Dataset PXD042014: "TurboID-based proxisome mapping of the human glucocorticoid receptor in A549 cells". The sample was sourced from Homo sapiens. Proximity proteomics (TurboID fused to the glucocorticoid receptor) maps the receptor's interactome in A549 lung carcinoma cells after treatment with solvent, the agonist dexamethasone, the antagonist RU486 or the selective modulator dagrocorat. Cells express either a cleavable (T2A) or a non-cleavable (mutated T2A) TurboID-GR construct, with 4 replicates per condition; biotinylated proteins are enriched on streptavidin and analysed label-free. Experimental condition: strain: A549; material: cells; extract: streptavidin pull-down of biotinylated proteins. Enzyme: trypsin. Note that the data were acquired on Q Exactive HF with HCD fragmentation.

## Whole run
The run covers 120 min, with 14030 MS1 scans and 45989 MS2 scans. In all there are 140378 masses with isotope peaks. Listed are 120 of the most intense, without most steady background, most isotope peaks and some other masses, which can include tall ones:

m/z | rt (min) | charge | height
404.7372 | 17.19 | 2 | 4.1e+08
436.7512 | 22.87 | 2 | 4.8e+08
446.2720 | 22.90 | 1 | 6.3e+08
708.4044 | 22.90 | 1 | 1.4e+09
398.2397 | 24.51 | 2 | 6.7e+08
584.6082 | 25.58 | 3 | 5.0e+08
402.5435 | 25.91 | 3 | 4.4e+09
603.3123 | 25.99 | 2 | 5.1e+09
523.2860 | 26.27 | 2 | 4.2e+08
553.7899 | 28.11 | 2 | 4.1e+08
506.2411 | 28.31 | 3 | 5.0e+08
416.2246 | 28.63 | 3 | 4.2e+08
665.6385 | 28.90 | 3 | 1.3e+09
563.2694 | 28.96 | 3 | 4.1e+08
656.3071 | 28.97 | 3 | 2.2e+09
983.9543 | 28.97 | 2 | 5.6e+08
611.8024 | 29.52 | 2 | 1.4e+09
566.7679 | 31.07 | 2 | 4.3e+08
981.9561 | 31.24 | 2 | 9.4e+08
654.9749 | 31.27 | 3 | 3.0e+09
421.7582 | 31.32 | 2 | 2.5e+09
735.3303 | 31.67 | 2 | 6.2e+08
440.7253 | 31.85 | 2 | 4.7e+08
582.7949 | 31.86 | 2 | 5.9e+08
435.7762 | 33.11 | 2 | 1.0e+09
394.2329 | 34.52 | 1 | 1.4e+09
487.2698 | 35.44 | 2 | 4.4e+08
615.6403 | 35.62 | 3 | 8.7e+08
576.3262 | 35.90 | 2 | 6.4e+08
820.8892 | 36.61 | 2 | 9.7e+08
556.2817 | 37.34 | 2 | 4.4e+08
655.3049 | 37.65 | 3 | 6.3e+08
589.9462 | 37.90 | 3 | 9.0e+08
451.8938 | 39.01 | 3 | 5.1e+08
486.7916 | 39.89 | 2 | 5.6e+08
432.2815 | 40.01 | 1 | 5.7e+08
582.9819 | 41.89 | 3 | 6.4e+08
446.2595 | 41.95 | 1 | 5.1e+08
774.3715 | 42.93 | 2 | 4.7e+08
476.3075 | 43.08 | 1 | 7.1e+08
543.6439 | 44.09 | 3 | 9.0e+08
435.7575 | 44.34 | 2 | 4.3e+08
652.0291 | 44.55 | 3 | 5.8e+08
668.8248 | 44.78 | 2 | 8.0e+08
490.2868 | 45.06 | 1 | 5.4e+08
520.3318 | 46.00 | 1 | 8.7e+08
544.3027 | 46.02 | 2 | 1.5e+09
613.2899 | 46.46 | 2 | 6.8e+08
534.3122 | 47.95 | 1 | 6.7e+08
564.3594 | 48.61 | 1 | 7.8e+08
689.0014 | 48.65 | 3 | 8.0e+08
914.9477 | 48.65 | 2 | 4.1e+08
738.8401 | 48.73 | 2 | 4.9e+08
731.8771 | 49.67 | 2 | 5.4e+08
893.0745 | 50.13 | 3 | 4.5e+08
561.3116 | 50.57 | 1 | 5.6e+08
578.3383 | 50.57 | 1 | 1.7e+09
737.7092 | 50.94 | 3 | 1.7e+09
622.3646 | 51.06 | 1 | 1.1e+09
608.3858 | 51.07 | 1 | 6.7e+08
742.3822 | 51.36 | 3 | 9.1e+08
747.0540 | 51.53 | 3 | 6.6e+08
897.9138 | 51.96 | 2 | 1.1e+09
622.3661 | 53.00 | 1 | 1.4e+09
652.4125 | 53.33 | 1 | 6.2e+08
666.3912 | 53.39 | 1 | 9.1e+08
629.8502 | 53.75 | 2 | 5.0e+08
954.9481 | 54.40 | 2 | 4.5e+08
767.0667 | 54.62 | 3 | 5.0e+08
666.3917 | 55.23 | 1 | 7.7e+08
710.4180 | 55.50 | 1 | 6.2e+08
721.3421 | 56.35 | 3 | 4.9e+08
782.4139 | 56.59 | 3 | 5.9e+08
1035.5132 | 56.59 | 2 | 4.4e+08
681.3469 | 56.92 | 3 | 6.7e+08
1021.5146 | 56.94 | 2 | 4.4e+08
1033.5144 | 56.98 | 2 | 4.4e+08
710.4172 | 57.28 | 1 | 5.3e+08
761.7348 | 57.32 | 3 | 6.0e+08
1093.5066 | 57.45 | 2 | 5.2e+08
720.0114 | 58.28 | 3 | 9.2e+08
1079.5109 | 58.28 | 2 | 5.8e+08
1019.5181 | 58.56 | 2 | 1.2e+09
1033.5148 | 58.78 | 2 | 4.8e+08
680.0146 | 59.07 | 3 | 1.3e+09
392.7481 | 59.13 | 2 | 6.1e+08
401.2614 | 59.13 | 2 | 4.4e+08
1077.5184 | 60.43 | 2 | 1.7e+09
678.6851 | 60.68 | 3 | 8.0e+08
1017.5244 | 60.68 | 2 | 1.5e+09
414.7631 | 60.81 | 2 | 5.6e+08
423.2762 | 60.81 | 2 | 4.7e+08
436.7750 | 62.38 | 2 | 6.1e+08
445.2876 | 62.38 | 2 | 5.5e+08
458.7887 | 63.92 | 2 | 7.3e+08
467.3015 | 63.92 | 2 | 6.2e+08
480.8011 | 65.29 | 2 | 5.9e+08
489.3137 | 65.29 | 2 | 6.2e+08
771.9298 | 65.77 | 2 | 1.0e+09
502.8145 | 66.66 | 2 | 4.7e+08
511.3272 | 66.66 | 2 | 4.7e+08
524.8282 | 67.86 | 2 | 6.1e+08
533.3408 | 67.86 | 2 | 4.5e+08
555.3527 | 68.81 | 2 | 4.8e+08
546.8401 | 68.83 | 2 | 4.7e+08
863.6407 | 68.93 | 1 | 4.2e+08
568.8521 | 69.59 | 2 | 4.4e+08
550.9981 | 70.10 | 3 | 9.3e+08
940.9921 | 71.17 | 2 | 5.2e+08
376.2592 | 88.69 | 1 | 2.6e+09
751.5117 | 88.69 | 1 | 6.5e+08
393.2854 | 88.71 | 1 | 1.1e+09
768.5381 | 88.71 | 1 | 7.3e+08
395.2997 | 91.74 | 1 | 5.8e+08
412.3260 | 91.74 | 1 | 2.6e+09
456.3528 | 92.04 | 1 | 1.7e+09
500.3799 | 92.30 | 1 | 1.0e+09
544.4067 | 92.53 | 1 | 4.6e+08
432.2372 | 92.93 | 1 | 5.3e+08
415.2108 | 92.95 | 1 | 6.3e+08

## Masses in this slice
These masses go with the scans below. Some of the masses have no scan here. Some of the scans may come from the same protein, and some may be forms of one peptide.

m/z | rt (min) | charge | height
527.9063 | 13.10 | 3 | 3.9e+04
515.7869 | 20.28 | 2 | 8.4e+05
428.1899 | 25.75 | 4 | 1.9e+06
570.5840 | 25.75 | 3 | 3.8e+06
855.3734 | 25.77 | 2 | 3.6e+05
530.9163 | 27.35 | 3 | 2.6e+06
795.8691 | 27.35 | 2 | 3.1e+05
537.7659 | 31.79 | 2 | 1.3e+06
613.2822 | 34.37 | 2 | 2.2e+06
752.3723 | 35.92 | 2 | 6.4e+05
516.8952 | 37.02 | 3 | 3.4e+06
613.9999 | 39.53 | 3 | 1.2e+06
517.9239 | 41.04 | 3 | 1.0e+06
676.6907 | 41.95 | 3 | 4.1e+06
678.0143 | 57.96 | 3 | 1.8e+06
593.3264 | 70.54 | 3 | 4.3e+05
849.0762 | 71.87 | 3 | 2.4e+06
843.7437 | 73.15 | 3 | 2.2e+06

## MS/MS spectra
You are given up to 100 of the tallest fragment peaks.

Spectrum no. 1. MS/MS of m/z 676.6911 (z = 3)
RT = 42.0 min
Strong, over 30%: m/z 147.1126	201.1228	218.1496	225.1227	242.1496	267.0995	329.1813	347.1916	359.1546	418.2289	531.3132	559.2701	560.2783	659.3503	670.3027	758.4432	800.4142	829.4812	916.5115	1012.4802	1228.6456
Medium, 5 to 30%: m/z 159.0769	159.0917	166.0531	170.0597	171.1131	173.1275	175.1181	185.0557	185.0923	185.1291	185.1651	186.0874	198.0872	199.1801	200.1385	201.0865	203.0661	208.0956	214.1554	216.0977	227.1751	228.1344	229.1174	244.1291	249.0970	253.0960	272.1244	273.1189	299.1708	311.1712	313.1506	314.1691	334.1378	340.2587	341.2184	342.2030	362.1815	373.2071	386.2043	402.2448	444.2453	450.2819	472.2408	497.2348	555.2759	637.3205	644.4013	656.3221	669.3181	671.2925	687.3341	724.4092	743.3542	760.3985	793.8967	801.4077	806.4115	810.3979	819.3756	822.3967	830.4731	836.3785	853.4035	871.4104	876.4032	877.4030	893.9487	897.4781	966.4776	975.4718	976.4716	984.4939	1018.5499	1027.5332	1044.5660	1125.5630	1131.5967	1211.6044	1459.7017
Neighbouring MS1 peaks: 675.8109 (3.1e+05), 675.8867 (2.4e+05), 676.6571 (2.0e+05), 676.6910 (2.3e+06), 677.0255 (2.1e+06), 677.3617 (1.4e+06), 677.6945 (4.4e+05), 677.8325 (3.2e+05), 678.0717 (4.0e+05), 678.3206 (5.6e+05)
Best hit: IQSLKDDPSQSANLLAEAK
Posterior probability: 99%
Protein: Immunoglobulin G-binding protein A (spa, P38507, Staphylococcus aureus), a common contaminant
Fragment matches:
* 147.11 = y1
* 159.08 = internal-SA
* 185.09 = internal-PS
* 185.13 = internal-LA
* 186.09 = internal-AN
* 198.09 = internal-QS-H2O
* 199.18 = internal-LL-CO
* 200.14 = y2-H2O
* 201.09 = internal-AE
* 201.12 = y2-NH3
* 214.16 = a2
* 216.10 = internal-QS
* 218.15 = y2
* 225.12 = b2-NH3
* 227.18 = internal-LL
* 228.13 = internal-NL
* 242.15 = b2
* 244.13 = internal-KD
* 272.12 = internal-AEA
* 273.12 = internal-SAN
* 299.17 = internal-ANL
* 311.17 = b3-H2O
* 313.15 = internal-PSQ
* 314.17 = internal-LAE
* 329.18 = b3
* 341.22 = internal-NLL
* 347.19 = y3
* 359.15 = internal-KDD
* 386.20 = internal-SANL
* 418.23 = y4
* 444.25 = internal-SLKD
* 472.24 = internal-LKDD
* 531.31 = y5
* 644.40 = y6
* 758.44 = y7
* 793.90 = y15++
* 800.41 = b7
* 829.48 = y8
* 916.51 = y9
* 966.48 = b9-H2O
* 984.49 = b9
* 1027.53 = y10-NH3
* 1044.57 = y10
* 1131.60 = y11
* 1228.65 = y12

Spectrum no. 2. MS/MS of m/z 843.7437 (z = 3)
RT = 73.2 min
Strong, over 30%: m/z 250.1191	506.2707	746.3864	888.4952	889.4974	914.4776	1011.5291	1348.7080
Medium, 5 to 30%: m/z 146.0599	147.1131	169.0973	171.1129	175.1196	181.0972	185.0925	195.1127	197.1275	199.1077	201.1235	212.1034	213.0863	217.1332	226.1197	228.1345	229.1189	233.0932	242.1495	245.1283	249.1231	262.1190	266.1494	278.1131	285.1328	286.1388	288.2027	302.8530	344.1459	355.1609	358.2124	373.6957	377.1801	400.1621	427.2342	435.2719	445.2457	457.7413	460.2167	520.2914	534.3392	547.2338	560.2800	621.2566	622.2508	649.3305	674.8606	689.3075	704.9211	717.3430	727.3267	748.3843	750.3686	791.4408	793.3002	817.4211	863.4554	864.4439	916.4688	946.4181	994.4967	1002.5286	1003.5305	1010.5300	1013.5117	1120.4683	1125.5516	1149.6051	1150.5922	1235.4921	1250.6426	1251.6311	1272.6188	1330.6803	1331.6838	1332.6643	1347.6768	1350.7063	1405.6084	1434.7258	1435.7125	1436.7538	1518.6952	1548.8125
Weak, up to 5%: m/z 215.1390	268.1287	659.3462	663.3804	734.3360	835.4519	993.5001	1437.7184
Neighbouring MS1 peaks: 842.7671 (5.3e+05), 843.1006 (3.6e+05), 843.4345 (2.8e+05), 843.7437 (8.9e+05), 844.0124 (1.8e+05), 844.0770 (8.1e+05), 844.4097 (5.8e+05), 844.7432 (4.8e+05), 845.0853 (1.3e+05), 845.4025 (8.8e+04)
Best hit: LGIDDLVHFDFMDPPAPETLMR
Posterior probability: 98%
Protein: ATP-dependent RNA helicase DHX15 (DHX15, O43143)
Fragment matches:
* 171.11 = b2
* 175.12 = y1
* 266.15 = internal-PPA
* 286.14 = internal-GID
* 344.15 = internal-IDD
* 373.70 = y6++
* 400.16 = internal-HFD
* 457.74 = y8++
* 506.27 = y9++
* 520.29 = y4
* 547.23 = internal-HFDF
* 649.33 = y5
* 746.39 = y6
* 817.42 = y7
* 863.46 = b8
* 914.48 = y8
* 994.50 = y9-NH3
* 1010.53 = b9
* 1011.53 = y9
* 1125.55 = b10
* 1272.62 = b11
* 1518.70 = b13

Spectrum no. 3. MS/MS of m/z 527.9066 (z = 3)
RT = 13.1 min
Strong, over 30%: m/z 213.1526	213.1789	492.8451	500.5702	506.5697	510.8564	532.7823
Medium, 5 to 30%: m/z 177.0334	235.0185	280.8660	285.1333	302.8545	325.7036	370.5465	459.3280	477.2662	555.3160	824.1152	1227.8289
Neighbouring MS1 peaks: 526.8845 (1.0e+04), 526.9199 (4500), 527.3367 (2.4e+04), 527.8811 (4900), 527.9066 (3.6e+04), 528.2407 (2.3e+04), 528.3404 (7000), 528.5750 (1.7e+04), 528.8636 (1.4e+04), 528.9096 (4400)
Best hit: no reliable match

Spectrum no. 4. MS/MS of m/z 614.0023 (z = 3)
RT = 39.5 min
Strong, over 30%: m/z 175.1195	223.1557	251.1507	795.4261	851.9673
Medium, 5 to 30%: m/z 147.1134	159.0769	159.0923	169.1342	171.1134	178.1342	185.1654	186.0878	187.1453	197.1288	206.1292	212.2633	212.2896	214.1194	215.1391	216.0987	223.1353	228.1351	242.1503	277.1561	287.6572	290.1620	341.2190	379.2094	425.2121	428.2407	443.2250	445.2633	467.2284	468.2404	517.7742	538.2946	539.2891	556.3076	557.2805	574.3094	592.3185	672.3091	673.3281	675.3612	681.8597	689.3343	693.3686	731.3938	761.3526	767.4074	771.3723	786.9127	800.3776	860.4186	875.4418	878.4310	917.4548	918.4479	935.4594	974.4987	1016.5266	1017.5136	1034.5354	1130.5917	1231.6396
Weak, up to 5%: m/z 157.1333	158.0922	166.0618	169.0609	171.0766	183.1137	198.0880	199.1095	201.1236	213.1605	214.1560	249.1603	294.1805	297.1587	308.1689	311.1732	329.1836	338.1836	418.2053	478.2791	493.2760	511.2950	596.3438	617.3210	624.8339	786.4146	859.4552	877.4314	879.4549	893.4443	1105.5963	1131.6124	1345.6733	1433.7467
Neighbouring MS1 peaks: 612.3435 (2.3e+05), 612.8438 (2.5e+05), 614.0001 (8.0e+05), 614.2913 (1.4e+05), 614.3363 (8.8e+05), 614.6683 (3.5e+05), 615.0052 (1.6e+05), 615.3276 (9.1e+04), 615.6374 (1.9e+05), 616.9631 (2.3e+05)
Best hit: HLGAVNTIVFVDENRR
Posterior probability: 99%
Protein: Pre-mRNA-processing factor 17 (CDC40, O60508)
Fragment matches:
* 158.09 = y1-NH3
* 171.11 = internal-LG
* 175.12 = y1
* 185.17 = internal-IV-CO
* 187.15 = internal-TI-CO
* 197.13 = internal-TI-H2O
* 198.09 = internal-NT-H2O
* 213.16 = internal-IV
* 214.12 = internal-VN
* 215.14 = internal-TI
* 216.10 = internal-NT
* 223.14 = y3++
* 223.16 = a2
* 228.14 = internal-GAV
* 242.15 = internal-LGA
* 251.15 = b2
* 287.66 = y4++
* 290.16 = b3-H2O
* 308.17 = b3
* 311.17 = internal-NTI-H2O
* 329.18 = internal-NTI
* 338.18 = b7-H2O++
* 341.22 = internal-LGAV
* 379.21 = b4
* 428.24 = y3-NH3
* 445.26 = y3
* 468.24 = y7++
* 478.28 = b5
* 517.77 = y8++
* 557.28 = y4-NH3
* 574.31 = y4
* 592.32 = b6
* 624.83 = y10++
* 672.31 = y5-NH3
* 675.36 = b7-H2O
* 681.86 = y11++
* 689.33 = y5
* 693.37 = b7
* 731.39 = y12++
* 771.37 = y6-NH3
* 786.41 = y14-H2O++
* 786.91 = y14-NH3++
* 795.43 = y14++
* 851.97 = y15++
* 917.45 = y7-H2O
* 918.45 = y7-NH3
* 935.46 = y7
* 1016.53 = y8-H2O
* 1017.51 = y8-NH3
* 1034.54 = y8
* 1130.59 = y9-NH3
* 1231.64 = y10-NH3
* 1345.67 = y11-NH3

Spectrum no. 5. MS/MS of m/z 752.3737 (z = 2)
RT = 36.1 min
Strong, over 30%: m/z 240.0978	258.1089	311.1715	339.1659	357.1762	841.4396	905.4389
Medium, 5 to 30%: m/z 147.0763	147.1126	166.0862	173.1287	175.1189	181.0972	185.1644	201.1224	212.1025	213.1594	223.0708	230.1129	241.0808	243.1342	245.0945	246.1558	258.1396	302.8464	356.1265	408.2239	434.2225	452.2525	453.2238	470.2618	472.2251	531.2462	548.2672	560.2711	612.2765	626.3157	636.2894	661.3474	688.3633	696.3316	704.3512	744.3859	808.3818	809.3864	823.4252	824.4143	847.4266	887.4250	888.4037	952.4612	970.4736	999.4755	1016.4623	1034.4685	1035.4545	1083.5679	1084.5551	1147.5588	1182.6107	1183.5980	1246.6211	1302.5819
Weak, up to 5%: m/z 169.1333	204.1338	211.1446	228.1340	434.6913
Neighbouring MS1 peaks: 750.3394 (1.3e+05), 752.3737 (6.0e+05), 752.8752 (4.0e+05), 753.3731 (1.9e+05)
Best hit: EQVLEPM[+15.9949]LNGTEK
Posterior probability: 99%
Protein: DNA topoisomerase 2-alpha (TOP2A, P11388)
Fragment matches:
* 147.11 = y1
* 185.16 = internal-VL-CO
* 213.16 = internal-VL
* 228.13 = internal-QV
* 230.11 = a2
* 240.10 = b2-H2O
* 241.08 = b2-NH3
* 243.13 = internal-LE
* 245.09 = internal-PM[+15.9949]
* 258.11 = b2
* 339.17 = b3-H2O
* 357.18 = b3
* 434.22 = y4
* 452.25 = b4-H2O
* 453.22 = y8++
* 470.26 = b4
* 472.23 = internal-PM[+15.9949]LN
* 531.25 = y5-NH3
* 548.27 = y5
* 661.35 = y6
* 744.39 = y7-CH4SO
* 808.38 = y7
* 841.44 = y8-CH4SO
* 887.43 = y8-H2O
* 888.40 = y8-NH3
* 905.44 = y8
* 1016.46 = y9-H2O
* 1034.47 = y9
* 1083.57 = y10-CH4SO
* 1147.56 = y10
* 1246.62 = y11

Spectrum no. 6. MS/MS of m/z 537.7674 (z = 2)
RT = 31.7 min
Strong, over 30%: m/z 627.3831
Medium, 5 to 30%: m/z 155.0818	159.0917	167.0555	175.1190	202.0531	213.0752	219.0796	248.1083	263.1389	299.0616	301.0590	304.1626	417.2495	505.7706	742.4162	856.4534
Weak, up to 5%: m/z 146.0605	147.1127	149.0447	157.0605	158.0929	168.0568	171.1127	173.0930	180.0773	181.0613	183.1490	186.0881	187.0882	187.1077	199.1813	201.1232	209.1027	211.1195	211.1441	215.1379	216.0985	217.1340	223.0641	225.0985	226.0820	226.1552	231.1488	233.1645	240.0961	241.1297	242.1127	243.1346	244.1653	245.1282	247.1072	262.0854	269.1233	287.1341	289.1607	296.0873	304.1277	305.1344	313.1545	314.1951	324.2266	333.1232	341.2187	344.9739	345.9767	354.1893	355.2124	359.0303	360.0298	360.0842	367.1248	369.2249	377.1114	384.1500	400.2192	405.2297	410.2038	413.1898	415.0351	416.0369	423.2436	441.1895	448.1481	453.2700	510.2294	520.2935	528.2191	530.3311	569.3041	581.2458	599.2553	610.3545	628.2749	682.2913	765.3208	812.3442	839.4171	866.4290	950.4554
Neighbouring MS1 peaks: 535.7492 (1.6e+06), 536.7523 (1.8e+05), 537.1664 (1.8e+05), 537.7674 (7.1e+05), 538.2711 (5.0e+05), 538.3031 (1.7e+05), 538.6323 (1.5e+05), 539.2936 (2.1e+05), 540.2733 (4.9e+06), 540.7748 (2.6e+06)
Best hit: AM[+15.9949]NDPLLER
Posterior probability: 99%
Protein: ATP-dependent RNA helicase DHX15 (DHX15, O43143)
Fragment matches:
* 155.08 = b2-CH4SO
* 158.09 = y1-NH3
* 175.12 = y1
* 183.15 = internal-PL-CO
* 211.14 = internal-PL
* 215.14 = internal-LE-CO
* 219.08 = b2
* 243.13 = internal-LE
* 262.09 = internal-M[+15.9949]N
* 269.12 = b3-CH4SO
* 287.13 = y2-NH3
* 304.16 = y2
* 314.20 = y5++
* 324.23 = internal-PLL
* 333.12 = b3
* 377.11 = internal-M[+15.9949]ND
* 384.15 = b4-CH4SO
* 400.22 = y3-NH3
* 417.25 = y3
* 448.15 = b4
* 453.27 = internal-PLLE
* 505.77 = precursor-CH4SO++
* 530.33 = y4
* 610.35 = y5-NH3
* 627.38 = y5
* 742.42 = y6
* 856.45 = y7

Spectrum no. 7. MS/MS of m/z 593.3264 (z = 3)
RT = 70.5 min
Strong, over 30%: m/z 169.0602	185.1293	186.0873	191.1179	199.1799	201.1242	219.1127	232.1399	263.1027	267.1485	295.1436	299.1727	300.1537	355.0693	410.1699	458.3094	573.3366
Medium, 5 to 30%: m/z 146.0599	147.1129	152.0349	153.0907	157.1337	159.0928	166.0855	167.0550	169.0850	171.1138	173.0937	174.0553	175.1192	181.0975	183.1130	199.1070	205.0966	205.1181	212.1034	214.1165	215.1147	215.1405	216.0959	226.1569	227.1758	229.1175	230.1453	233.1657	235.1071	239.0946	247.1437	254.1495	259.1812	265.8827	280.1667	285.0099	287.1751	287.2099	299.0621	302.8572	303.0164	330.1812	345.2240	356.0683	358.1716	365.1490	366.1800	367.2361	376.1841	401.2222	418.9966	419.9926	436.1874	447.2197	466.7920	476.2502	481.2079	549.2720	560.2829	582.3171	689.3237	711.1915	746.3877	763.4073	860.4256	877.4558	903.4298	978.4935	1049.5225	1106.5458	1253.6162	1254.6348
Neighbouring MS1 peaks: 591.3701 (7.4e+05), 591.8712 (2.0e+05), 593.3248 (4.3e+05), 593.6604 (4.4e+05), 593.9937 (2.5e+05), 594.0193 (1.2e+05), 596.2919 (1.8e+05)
Best hit: GQLLIFGATNW[+3.9949]DLIGR
Posterior probability: 90%
Protein: Protein RCC2 (RCC2, Q9P258)
Fragment matches:
* 159.09 = imm W
* 169.06 = b2-NH3
* 175.12 = y1
* 186.09 = b2
* 215.11 = y2-NH3
* 232.14 = y2
* 287.18 = y5++
* 299.17 = b3
* 345.22 = y3
* 458.31 = y4
* 573.34 = y5
* 746.39 = y6-NH3
* 763.41 = y6
* 860.43 = y7-NH3
* 877.46 = y7
* 978.49 = y8
* 1049.52 = y9
* 1106.55 = y10
* 1253.62 = y11

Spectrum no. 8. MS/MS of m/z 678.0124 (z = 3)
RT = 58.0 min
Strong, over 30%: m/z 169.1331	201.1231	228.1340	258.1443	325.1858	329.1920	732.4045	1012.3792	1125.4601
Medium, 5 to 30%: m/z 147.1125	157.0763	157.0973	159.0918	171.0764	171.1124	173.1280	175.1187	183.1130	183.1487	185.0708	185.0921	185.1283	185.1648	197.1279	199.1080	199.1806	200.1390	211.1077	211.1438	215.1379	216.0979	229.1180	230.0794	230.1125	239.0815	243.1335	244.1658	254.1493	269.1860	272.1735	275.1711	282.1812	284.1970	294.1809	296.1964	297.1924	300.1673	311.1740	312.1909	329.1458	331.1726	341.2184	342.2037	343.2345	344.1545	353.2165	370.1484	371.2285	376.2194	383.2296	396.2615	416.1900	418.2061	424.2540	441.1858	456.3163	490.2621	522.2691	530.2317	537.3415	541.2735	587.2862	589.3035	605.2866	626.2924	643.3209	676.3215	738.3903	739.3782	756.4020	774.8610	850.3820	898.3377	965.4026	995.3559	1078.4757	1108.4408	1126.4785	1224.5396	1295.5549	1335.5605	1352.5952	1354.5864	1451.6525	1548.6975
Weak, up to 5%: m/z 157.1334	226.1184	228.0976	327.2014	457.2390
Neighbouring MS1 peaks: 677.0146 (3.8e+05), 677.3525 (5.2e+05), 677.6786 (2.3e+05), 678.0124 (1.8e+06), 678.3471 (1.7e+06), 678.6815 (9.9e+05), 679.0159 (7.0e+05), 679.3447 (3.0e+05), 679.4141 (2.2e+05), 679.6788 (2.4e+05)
Best hit: ISLGLPVGAVINC[+119.0041]ADNTGAK
Posterior probability: 90%
Protein: Large ribosomal subunit protein uL14 (RPL23, P62829)
Fragment matches:
* 147.11 = y1
* 173.13 = a2
* 183.11 = b2-H2O
* 200.14 = y2-H2O
* 201.12 = b2
* 228.13 = internal-VGA
* 230.11 = internal-TGA
* 254.15 = internal-PVG
* 258.14 = y3-NH3
* 275.17 = y3
* 284.20 = internal-LGL
* 296.20 = b3-H2O
* 325.19 = internal-PVGA
* 327.20 = internal-VIN
* 341.22 = internal-GAVI
* 343.23 = a4
* 344.15 = internal-NTGA
* 353.22 = b4-H2O
* 371.23 = b4
* 376.22 = y4
* 424.25 = internal-PVGAV
* 490.26 = y5
* 537.34 = internal-PVGAVI
* 587.29 = y6-H2O
* 605.29 = y6
* 676.32 = y7
* 774.86 = y15++
* 898.34 = y8
* 995.36 = y9-NH3
* 1012.38 = y9
* 1108.44 = y10-NH3
* 1125.46 = y10
* 1224.54 = y11
* 1295.55 = y12
* 1335.56 = y13-NH3
* 1352.60 = y13
* 1451.65 = y14
* 1548.70 = y15

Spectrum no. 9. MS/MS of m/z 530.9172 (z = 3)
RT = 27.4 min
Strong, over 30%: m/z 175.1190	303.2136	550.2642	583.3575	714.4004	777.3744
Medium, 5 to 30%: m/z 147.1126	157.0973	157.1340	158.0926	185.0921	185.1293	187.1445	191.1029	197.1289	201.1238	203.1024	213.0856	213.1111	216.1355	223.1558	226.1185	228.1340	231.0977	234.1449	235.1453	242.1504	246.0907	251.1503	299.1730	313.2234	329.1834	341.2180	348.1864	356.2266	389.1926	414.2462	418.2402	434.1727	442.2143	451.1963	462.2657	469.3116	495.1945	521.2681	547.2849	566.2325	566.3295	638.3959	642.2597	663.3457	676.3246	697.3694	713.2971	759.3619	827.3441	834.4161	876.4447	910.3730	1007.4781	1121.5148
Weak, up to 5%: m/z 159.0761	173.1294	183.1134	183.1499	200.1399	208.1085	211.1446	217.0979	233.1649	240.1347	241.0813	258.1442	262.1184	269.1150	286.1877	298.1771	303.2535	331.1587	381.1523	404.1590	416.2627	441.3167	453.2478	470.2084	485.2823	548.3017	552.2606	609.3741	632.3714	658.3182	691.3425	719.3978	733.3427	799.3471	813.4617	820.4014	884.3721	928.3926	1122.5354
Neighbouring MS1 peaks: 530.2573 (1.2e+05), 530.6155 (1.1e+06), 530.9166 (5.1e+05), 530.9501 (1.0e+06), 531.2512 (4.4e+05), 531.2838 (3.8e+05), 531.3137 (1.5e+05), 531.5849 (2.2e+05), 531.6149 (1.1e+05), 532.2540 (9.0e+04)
Best hit: FNAHGDANTIVCNSK
Posterior probability: 99%
Protein: Galectin-1 (LGALS1, P09382)
Fragment matches:
* 147.11 = y1
* 216.14 = y2-H2O
* 217.10 = y4-H2O++
* 234.14 = y2
* 262.12 = b2
* 331.16 = y3-NH3
* 348.19 = y3
* 434.17 = y4-NH3
* 451.20 = y4
* 470.21 = b4
* 550.26 = y5
* 552.26 = y11-H2O++
* 642.26 = b6
* 663.35 = y6
* 713.30 = b7
* 799.35 = a8
* 827.34 = b8
* 910.37 = b9-H2O
* 928.39 = b9
* 1121.51 = y11
* 1122.54 = b11-H2O
Looks chimeric with: KGVAINMVTEEDKR, 3+, precursor 530.62. Ions: y1 175.12, y2 303.21, b4 356.23, y3 418.24, b5 469.31, y4 547.28, b6 583.36, y5 676.32, b7 714.40, y6 777.37, b8 813.46, y7 876.44, y8 1007.48

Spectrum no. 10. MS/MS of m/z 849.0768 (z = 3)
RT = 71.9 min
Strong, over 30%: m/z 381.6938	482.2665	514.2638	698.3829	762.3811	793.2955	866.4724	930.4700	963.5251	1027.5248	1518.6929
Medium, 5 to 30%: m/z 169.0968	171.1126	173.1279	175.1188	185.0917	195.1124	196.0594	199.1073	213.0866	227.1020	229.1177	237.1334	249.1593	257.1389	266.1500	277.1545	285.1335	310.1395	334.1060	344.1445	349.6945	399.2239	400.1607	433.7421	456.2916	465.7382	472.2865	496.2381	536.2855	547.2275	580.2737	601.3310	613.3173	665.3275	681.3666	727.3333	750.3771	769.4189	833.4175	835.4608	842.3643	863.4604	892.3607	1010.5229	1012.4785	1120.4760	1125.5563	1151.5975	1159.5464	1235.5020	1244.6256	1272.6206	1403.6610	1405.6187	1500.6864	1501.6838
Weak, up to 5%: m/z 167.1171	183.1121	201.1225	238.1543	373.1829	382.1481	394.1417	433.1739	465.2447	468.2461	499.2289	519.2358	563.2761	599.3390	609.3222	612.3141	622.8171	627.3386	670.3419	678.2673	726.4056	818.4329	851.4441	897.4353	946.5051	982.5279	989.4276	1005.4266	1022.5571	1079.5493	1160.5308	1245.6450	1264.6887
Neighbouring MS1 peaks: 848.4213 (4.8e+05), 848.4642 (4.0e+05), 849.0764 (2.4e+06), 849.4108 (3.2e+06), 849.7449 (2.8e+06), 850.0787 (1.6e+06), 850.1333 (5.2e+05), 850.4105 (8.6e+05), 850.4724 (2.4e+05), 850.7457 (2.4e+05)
Compared with scan 2, this peptide measures about 16.00 Da heavier. Shared peaks include that scan's b2, b8, b9, b10, b11, b13 and y1. Shifted by that mass, divided by the ion's charge: scan 2's y4 to 536.29, y5 to 665.33, y6 to 762.38, y6++ to 381.69, y7 to 833.42.
Best hit: LGIDDLVHFDFMDPPAPETLM[+15.9949]R
Posterior probability: 99%
Protein: ATP-dependent RNA helicase DHX15 (DHX15, O43143)
Fragment matches:
* 171.11 = b2
* 175.12 = y1
* 266.15 = internal-PPA
* 310.14 = internal-DPP
* 344.14 = internal-IDD
* 349.69 = y6-CH4SO++
* 373.18 = y6-NH3++
* 381.69 = y6++
* 394.14 = internal-DFM
* 399.22 = b4
* 400.16 = internal-HFD
* 433.74 = y8-CH4SO++
* 465.24 = internal-DLVH
* 465.74 = y8++
* 472.29 = y4-CH4SO
* 482.27 = y9-CH4SO++
* 496.24 = b5-H2O
* 499.23 = internal-VHFD
* 514.26 = y9++
* 536.29 = y4
* 547.23 = internal-HFDF
* 563.28 = b10++
* 599.34 = a6
* 601.33 = y5-CH4SO
* 609.32 = b6-H2O
* 627.34 = b6
* 665.33 = y5
* 698.38 = y6-CH4SO
* 726.41 = b7
* 762.38 = y6
* 769.42 = y7-CH4SO
* 833.42 = y7
* 835.46 = a8
* 863.46 = b8
* 866.47 = y8-CH4SO
* 930.47 = y8
* 963.53 = y9-CH4SO
* 982.53 = a9
* 1010.52 = b9
* 1027.52 = y9
* 1125.56 = b10
* 1244.63 = a11
* 1272.62 = b11
* 1403.66 = b12
* 1500.69 = b13-H2O
* 1501.68 = b13-H2O 13C
* 1518.69 = b13

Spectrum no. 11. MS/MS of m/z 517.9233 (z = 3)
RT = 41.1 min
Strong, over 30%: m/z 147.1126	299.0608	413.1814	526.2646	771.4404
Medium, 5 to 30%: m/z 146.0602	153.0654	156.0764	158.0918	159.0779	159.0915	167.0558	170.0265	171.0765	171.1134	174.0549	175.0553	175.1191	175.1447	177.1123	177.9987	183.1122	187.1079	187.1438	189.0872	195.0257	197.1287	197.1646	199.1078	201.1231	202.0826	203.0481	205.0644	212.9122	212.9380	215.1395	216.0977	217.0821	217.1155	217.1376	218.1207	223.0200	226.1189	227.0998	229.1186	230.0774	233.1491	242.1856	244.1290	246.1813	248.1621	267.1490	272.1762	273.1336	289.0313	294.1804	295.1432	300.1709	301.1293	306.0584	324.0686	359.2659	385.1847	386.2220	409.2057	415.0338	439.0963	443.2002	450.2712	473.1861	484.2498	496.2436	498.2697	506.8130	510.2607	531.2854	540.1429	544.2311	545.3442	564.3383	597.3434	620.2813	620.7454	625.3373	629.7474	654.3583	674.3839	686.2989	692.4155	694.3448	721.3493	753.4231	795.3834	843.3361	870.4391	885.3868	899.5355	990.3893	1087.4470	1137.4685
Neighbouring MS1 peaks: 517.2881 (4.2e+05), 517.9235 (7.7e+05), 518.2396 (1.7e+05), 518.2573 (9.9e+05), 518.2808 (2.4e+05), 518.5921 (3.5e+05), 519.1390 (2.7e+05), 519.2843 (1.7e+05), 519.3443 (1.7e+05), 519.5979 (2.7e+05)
Best hit: TC[+119.0041]TDIKPEWLVK
Posterior probability: 85%
Protein: ATP-dependent RNA helicase DHX15 (DHX15, O43143)
Fragment matches:
* 147.11 = y1
* 159.09 = imm W
* 246.18 = y2
* 306.06 = b2-H2O
* 324.07 = b2
* 359.27 = y3
* 386.22 = y6++
* 413.18 = internal-PEW
* 439.10 = internal-C[+119.0041]TD
* 450.27 = y7++
* 506.81 = y8++
* 526.26 = internal-PEWL
* 540.14 = b4
* 545.34 = y4
* 625.34 = internal-PEWLV
* 674.38 = y5
* 753.42 = y6-H2O
* 771.44 = y6
* 899.54 = y7
* 990.39 = b8-NH3

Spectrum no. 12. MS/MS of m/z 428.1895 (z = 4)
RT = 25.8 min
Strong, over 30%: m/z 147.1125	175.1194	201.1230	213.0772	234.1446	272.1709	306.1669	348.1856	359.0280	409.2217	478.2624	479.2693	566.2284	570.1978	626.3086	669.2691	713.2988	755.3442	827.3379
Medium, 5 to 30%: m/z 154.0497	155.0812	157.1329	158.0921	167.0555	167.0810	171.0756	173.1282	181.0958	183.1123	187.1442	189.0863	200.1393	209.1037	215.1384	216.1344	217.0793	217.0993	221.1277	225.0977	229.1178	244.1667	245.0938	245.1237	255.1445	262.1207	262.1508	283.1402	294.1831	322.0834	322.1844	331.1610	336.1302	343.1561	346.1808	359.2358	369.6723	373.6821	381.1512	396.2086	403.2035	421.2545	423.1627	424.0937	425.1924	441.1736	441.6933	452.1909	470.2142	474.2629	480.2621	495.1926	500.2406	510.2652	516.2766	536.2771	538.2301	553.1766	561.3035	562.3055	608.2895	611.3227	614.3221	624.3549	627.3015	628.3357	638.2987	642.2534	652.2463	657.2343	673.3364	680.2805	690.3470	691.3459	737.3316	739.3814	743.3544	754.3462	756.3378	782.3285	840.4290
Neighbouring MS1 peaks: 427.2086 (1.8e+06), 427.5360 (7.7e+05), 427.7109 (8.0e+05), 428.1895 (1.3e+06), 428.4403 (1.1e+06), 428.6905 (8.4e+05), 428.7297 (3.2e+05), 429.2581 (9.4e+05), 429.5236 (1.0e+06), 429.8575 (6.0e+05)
Relative to scan 9, this peptide measures about 119.00 Da heavier. Recurring here: scan 9's b2, b4, b6, b7, b8, y1, y2 and y3. Shifted by that mass: scan 9's y4 to 570.20, y5 to 669.27.
Best hit: FNAHGDANTIVC[+119.0041]NSK
Posterior probability: 90%
Protein: Galectin-1 (LGALS1, P09382)
Fragment matches:
* 147.11 = y1
* 216.13 = y2-H2O
* 234.14 = y2
* 245.09 = b2-NH3
* 262.12 = b2
* 331.16 = y3-NH3
* 348.19 = y3
* 381.15 = internal-AHGD
* 424.09 = internal-C[+119.0041]NS
* 470.21 = b4
* 553.18 = y4-NH3
* 570.20 = y4
* 642.25 = b6
* 652.25 = y5-NH3
* 669.27 = y5
* 680.28 = y12-H2O++
* 713.30 = b7
* 782.33 = b14++
* 827.34 = b8

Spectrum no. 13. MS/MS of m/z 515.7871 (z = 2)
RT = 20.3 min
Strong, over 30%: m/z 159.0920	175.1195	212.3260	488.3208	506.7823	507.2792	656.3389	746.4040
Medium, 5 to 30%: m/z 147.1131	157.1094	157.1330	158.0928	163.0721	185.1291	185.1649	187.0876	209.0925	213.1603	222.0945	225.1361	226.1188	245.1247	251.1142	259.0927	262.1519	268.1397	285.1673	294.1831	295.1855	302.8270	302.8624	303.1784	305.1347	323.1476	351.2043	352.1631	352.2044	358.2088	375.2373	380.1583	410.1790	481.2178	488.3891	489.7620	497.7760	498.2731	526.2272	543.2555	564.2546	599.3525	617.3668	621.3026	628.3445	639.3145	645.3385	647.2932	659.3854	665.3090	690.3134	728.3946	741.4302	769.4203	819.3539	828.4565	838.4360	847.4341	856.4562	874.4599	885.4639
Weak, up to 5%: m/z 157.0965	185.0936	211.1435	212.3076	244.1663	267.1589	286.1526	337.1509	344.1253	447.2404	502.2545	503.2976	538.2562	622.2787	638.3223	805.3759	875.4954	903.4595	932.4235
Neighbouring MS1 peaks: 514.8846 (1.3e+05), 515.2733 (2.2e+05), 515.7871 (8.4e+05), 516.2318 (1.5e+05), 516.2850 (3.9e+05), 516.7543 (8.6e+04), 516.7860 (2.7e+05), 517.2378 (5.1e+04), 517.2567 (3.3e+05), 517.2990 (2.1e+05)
Best hit: QREELLSR
Posterior probability: 99%
Protein: Golgi SNAP receptor complex member 2 (GOSR2, O14653)
Fragment matches:
* 157.11 = y1-H2O
* 158.09 = y1-NH3
* 175.12 = y1
* 245.12 = y2-NH3
* 259.09 = internal-EE
* 262.15 = y2
* 267.16 = b2-H2O
* 268.14 = b2-NH3
* 285.17 = b2
* 286.15 = internal-RE
* 358.21 = y3-NH3
* 375.24 = y3
* 488.32 = y4
* 506.78 = precursor-H2O++
* 507.28 = precursor-NH3++
* 526.23 = b4-NH3
* 543.26 = b4
* 599.35 = y5-H2O
* 617.37 = y5
* 628.34 = a5
* 638.32 = b5-H2O
* 639.31 = b5-NH3
* 656.34 = b5
* 728.39 = y6-H2O
* 741.43 = a6
* 746.40 = y6
* 769.42 = b6
* 828.46 = a7
* 838.44 = b7-H2O
* 856.46 = b7

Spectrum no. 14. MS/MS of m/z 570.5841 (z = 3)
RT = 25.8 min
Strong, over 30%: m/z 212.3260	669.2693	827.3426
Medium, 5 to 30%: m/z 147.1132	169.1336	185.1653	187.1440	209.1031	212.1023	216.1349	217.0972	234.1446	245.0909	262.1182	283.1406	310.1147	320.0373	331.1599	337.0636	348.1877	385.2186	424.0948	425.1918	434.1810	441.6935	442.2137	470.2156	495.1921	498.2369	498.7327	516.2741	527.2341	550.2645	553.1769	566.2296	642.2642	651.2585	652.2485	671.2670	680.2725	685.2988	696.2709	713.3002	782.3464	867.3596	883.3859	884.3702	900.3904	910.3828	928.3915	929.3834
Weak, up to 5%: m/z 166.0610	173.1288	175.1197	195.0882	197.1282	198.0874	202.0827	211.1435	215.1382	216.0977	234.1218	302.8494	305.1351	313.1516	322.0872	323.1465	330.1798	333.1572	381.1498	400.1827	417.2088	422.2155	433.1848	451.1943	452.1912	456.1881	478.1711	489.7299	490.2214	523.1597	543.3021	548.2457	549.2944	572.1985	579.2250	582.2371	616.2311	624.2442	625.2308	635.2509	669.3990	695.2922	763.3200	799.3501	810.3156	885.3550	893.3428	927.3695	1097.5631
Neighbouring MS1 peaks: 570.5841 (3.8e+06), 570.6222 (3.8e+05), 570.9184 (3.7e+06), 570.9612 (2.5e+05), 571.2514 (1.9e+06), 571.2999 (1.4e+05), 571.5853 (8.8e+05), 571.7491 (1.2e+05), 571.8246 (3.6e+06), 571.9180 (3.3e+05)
Same neutral mass as scan 12, at another charge and at about the same time. Recurring here: scan 12's b4, b6, b7, b8, y1, y2, y3 and y5.
Best hit: FNAHGDANTIVC[+119.0041]NSK
Posterior probability: 85%
Protein: Galectin-1 (LGALS1, P09382)
Fragment matches:
* 147.11 = y1
* 187.14 = internal-TI-CO
* 195.09 = internal-HG
* 197.13 = internal-TI-H2O
* 198.09 = internal-NT-H2O
* 202.08 = internal-NS
* 209.10 = internal-AH
* 215.14 = internal-TI
* 216.10 = internal-NT
* 216.13 = y2-H2O
* 234.12 = a2
* 234.14 = y2
* 245.09 = b2-NH3
* 262.12 = b2
* 310.11 = internal-HGD
* 322.09 = internal-VC[+119.0041]
* 323.15 = internal-NAH
* 330.18 = y3-H2O
* 331.16 = y3-NH3
* 333.16 = b3
* 337.06 = internal-C[+119.0041]N
* 348.19 = y3
* 381.15 = internal-AHGD
* 424.09 = internal-C[+119.0041]NS
* 456.19 = b9-NH3++
* 470.22 = b4
* 490.22 = y8-H2O++
* 527.23 = b5
* 553.18 = y4-NH3
* 625.23 = b6-NH3
* 642.26 = b6
* 651.26 = y5-H2O
* 652.25 = y5-NH3
* 669.27 = y5
* 695.29 = b7-H2O
* 696.27 = b7-NH3
* 713.30 = b7
* 782.35 = y6
* 799.35 = a8
* 810.32 = b8-NH3
* 827.34 = b8
* 900.39 = a9
* 910.38 = b9-H2O
* 928.39 = b9

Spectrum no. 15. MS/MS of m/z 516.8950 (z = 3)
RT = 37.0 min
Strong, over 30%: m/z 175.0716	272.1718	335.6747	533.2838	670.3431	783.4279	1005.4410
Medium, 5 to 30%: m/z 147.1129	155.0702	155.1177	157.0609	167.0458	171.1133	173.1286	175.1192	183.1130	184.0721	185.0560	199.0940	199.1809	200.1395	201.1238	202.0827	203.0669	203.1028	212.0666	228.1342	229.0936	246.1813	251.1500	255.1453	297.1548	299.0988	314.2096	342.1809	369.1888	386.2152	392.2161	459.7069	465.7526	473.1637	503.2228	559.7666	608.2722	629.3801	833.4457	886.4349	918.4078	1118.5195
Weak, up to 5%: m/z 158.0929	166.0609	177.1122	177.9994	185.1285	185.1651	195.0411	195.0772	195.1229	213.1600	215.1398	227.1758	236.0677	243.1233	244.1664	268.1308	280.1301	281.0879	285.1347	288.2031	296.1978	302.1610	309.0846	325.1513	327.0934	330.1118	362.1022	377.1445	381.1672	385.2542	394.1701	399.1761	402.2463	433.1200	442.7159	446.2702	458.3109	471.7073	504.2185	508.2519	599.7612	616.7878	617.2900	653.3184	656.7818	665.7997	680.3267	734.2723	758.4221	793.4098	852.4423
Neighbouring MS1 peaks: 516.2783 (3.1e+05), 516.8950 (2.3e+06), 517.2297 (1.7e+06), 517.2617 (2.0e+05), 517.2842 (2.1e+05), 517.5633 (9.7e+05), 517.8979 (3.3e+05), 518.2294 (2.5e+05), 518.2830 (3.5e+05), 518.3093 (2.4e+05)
Best hit: DSNNLC[+119.0041]LHFNPR
Posterior probability: 90%
Protein: Galectin-1 (LGALS1, P09382)
Fragment matches:
* 158.09 = y1-NH3
* 175.07 = a2
* 175.12 = y1
* 184.07 = internal-SN-H2O
* 185.06 = b2-H2O
* 200.14 = internal-NL-CO
* 202.08 = internal-SN
* 203.07 = b2
* 228.13 = internal-NL
* 229.09 = internal-NN
* 251.15 = internal-LH
* 255.15 = y2-NH3
* 272.17 = y2
* 285.13 = internal-HF
* 299.10 = b3-H2O
* 335.67 = y5++
* 369.19 = y3-NH3
* 386.22 = y3
* 392.22 = y6++
* 399.18 = internal-HFN
* 473.16 = internal-C[+119.0041]LH
* 503.22 = y7++
* 533.28 = y4
* 559.77 = y8++
* 608.27 = y9-NH3++
* 616.79 = y9++
* 617.29 = y9++ 13C
* 653.32 = y5-NH3
* 670.34 = y5
* 783.43 = y6
* 1005.44 = y7
* 1118.52 = y8

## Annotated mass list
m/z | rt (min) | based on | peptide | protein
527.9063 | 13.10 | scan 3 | unassigned | -
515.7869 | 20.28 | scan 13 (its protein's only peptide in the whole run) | QREELLSR | GOSR2 (rests on one peptide)
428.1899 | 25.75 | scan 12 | FNAHGDANTIVC[+119.0041]NSK | LGALS1
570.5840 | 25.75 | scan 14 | FNAHGDANTIVC[+119.0041]NSK | LGALS1
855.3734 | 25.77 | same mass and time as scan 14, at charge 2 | FNAHGDANTIVC[+119.0041]NSK | LGALS1
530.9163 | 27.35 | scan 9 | FNAHGDANTIVCNSK | LGALS1
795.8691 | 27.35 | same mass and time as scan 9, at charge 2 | FNAHGDANTIVCNSK | LGALS1
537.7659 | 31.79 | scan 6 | AM[+15.9949]NDPLLER | DHX15
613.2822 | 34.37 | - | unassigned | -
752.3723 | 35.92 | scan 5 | EQVLEPM[+15.9949]LNGTEK | TOP2A
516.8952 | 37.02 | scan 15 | DSNNLC[+119.0041]LHFNPR | LGALS1
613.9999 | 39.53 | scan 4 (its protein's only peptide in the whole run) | HLGAVNTIVFVDENRR | CDC40 (rests on one peptide)
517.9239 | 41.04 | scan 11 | TC[+119.0041]TDIKPEWLVK | DHX15
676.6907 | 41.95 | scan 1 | IQSLKDDPSQSANLLAEAK | spa of Staphylococcus aureus, a contaminant
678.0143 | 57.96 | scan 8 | ISLGLPVGAVINC[+119.0041]ADNTGAK | RPL23
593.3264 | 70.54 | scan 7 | GQLLIFGATNW[+3.9949]DLIGR | RCC2
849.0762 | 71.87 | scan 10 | LGIDDLVHFDFMDPPAPETLM[+15.9949]R | DHX15
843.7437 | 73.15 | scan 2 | LGIDDLVHFDFMDPPAPETLMR | DHX15

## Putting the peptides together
- Scans 2, 6, 10 and 11: 3 peptides of ATP-dependent RNA helicase DHX15 (DHX15, O43143). These scans cover residues 245-253, 517-538 and 749-760 of its 795 residues.
- Scans 9, 12, 14 and 15: 2 peptides of Galectin-1 (LGALS1, P09382). These scans cover residues 38-64 of its 135 residues.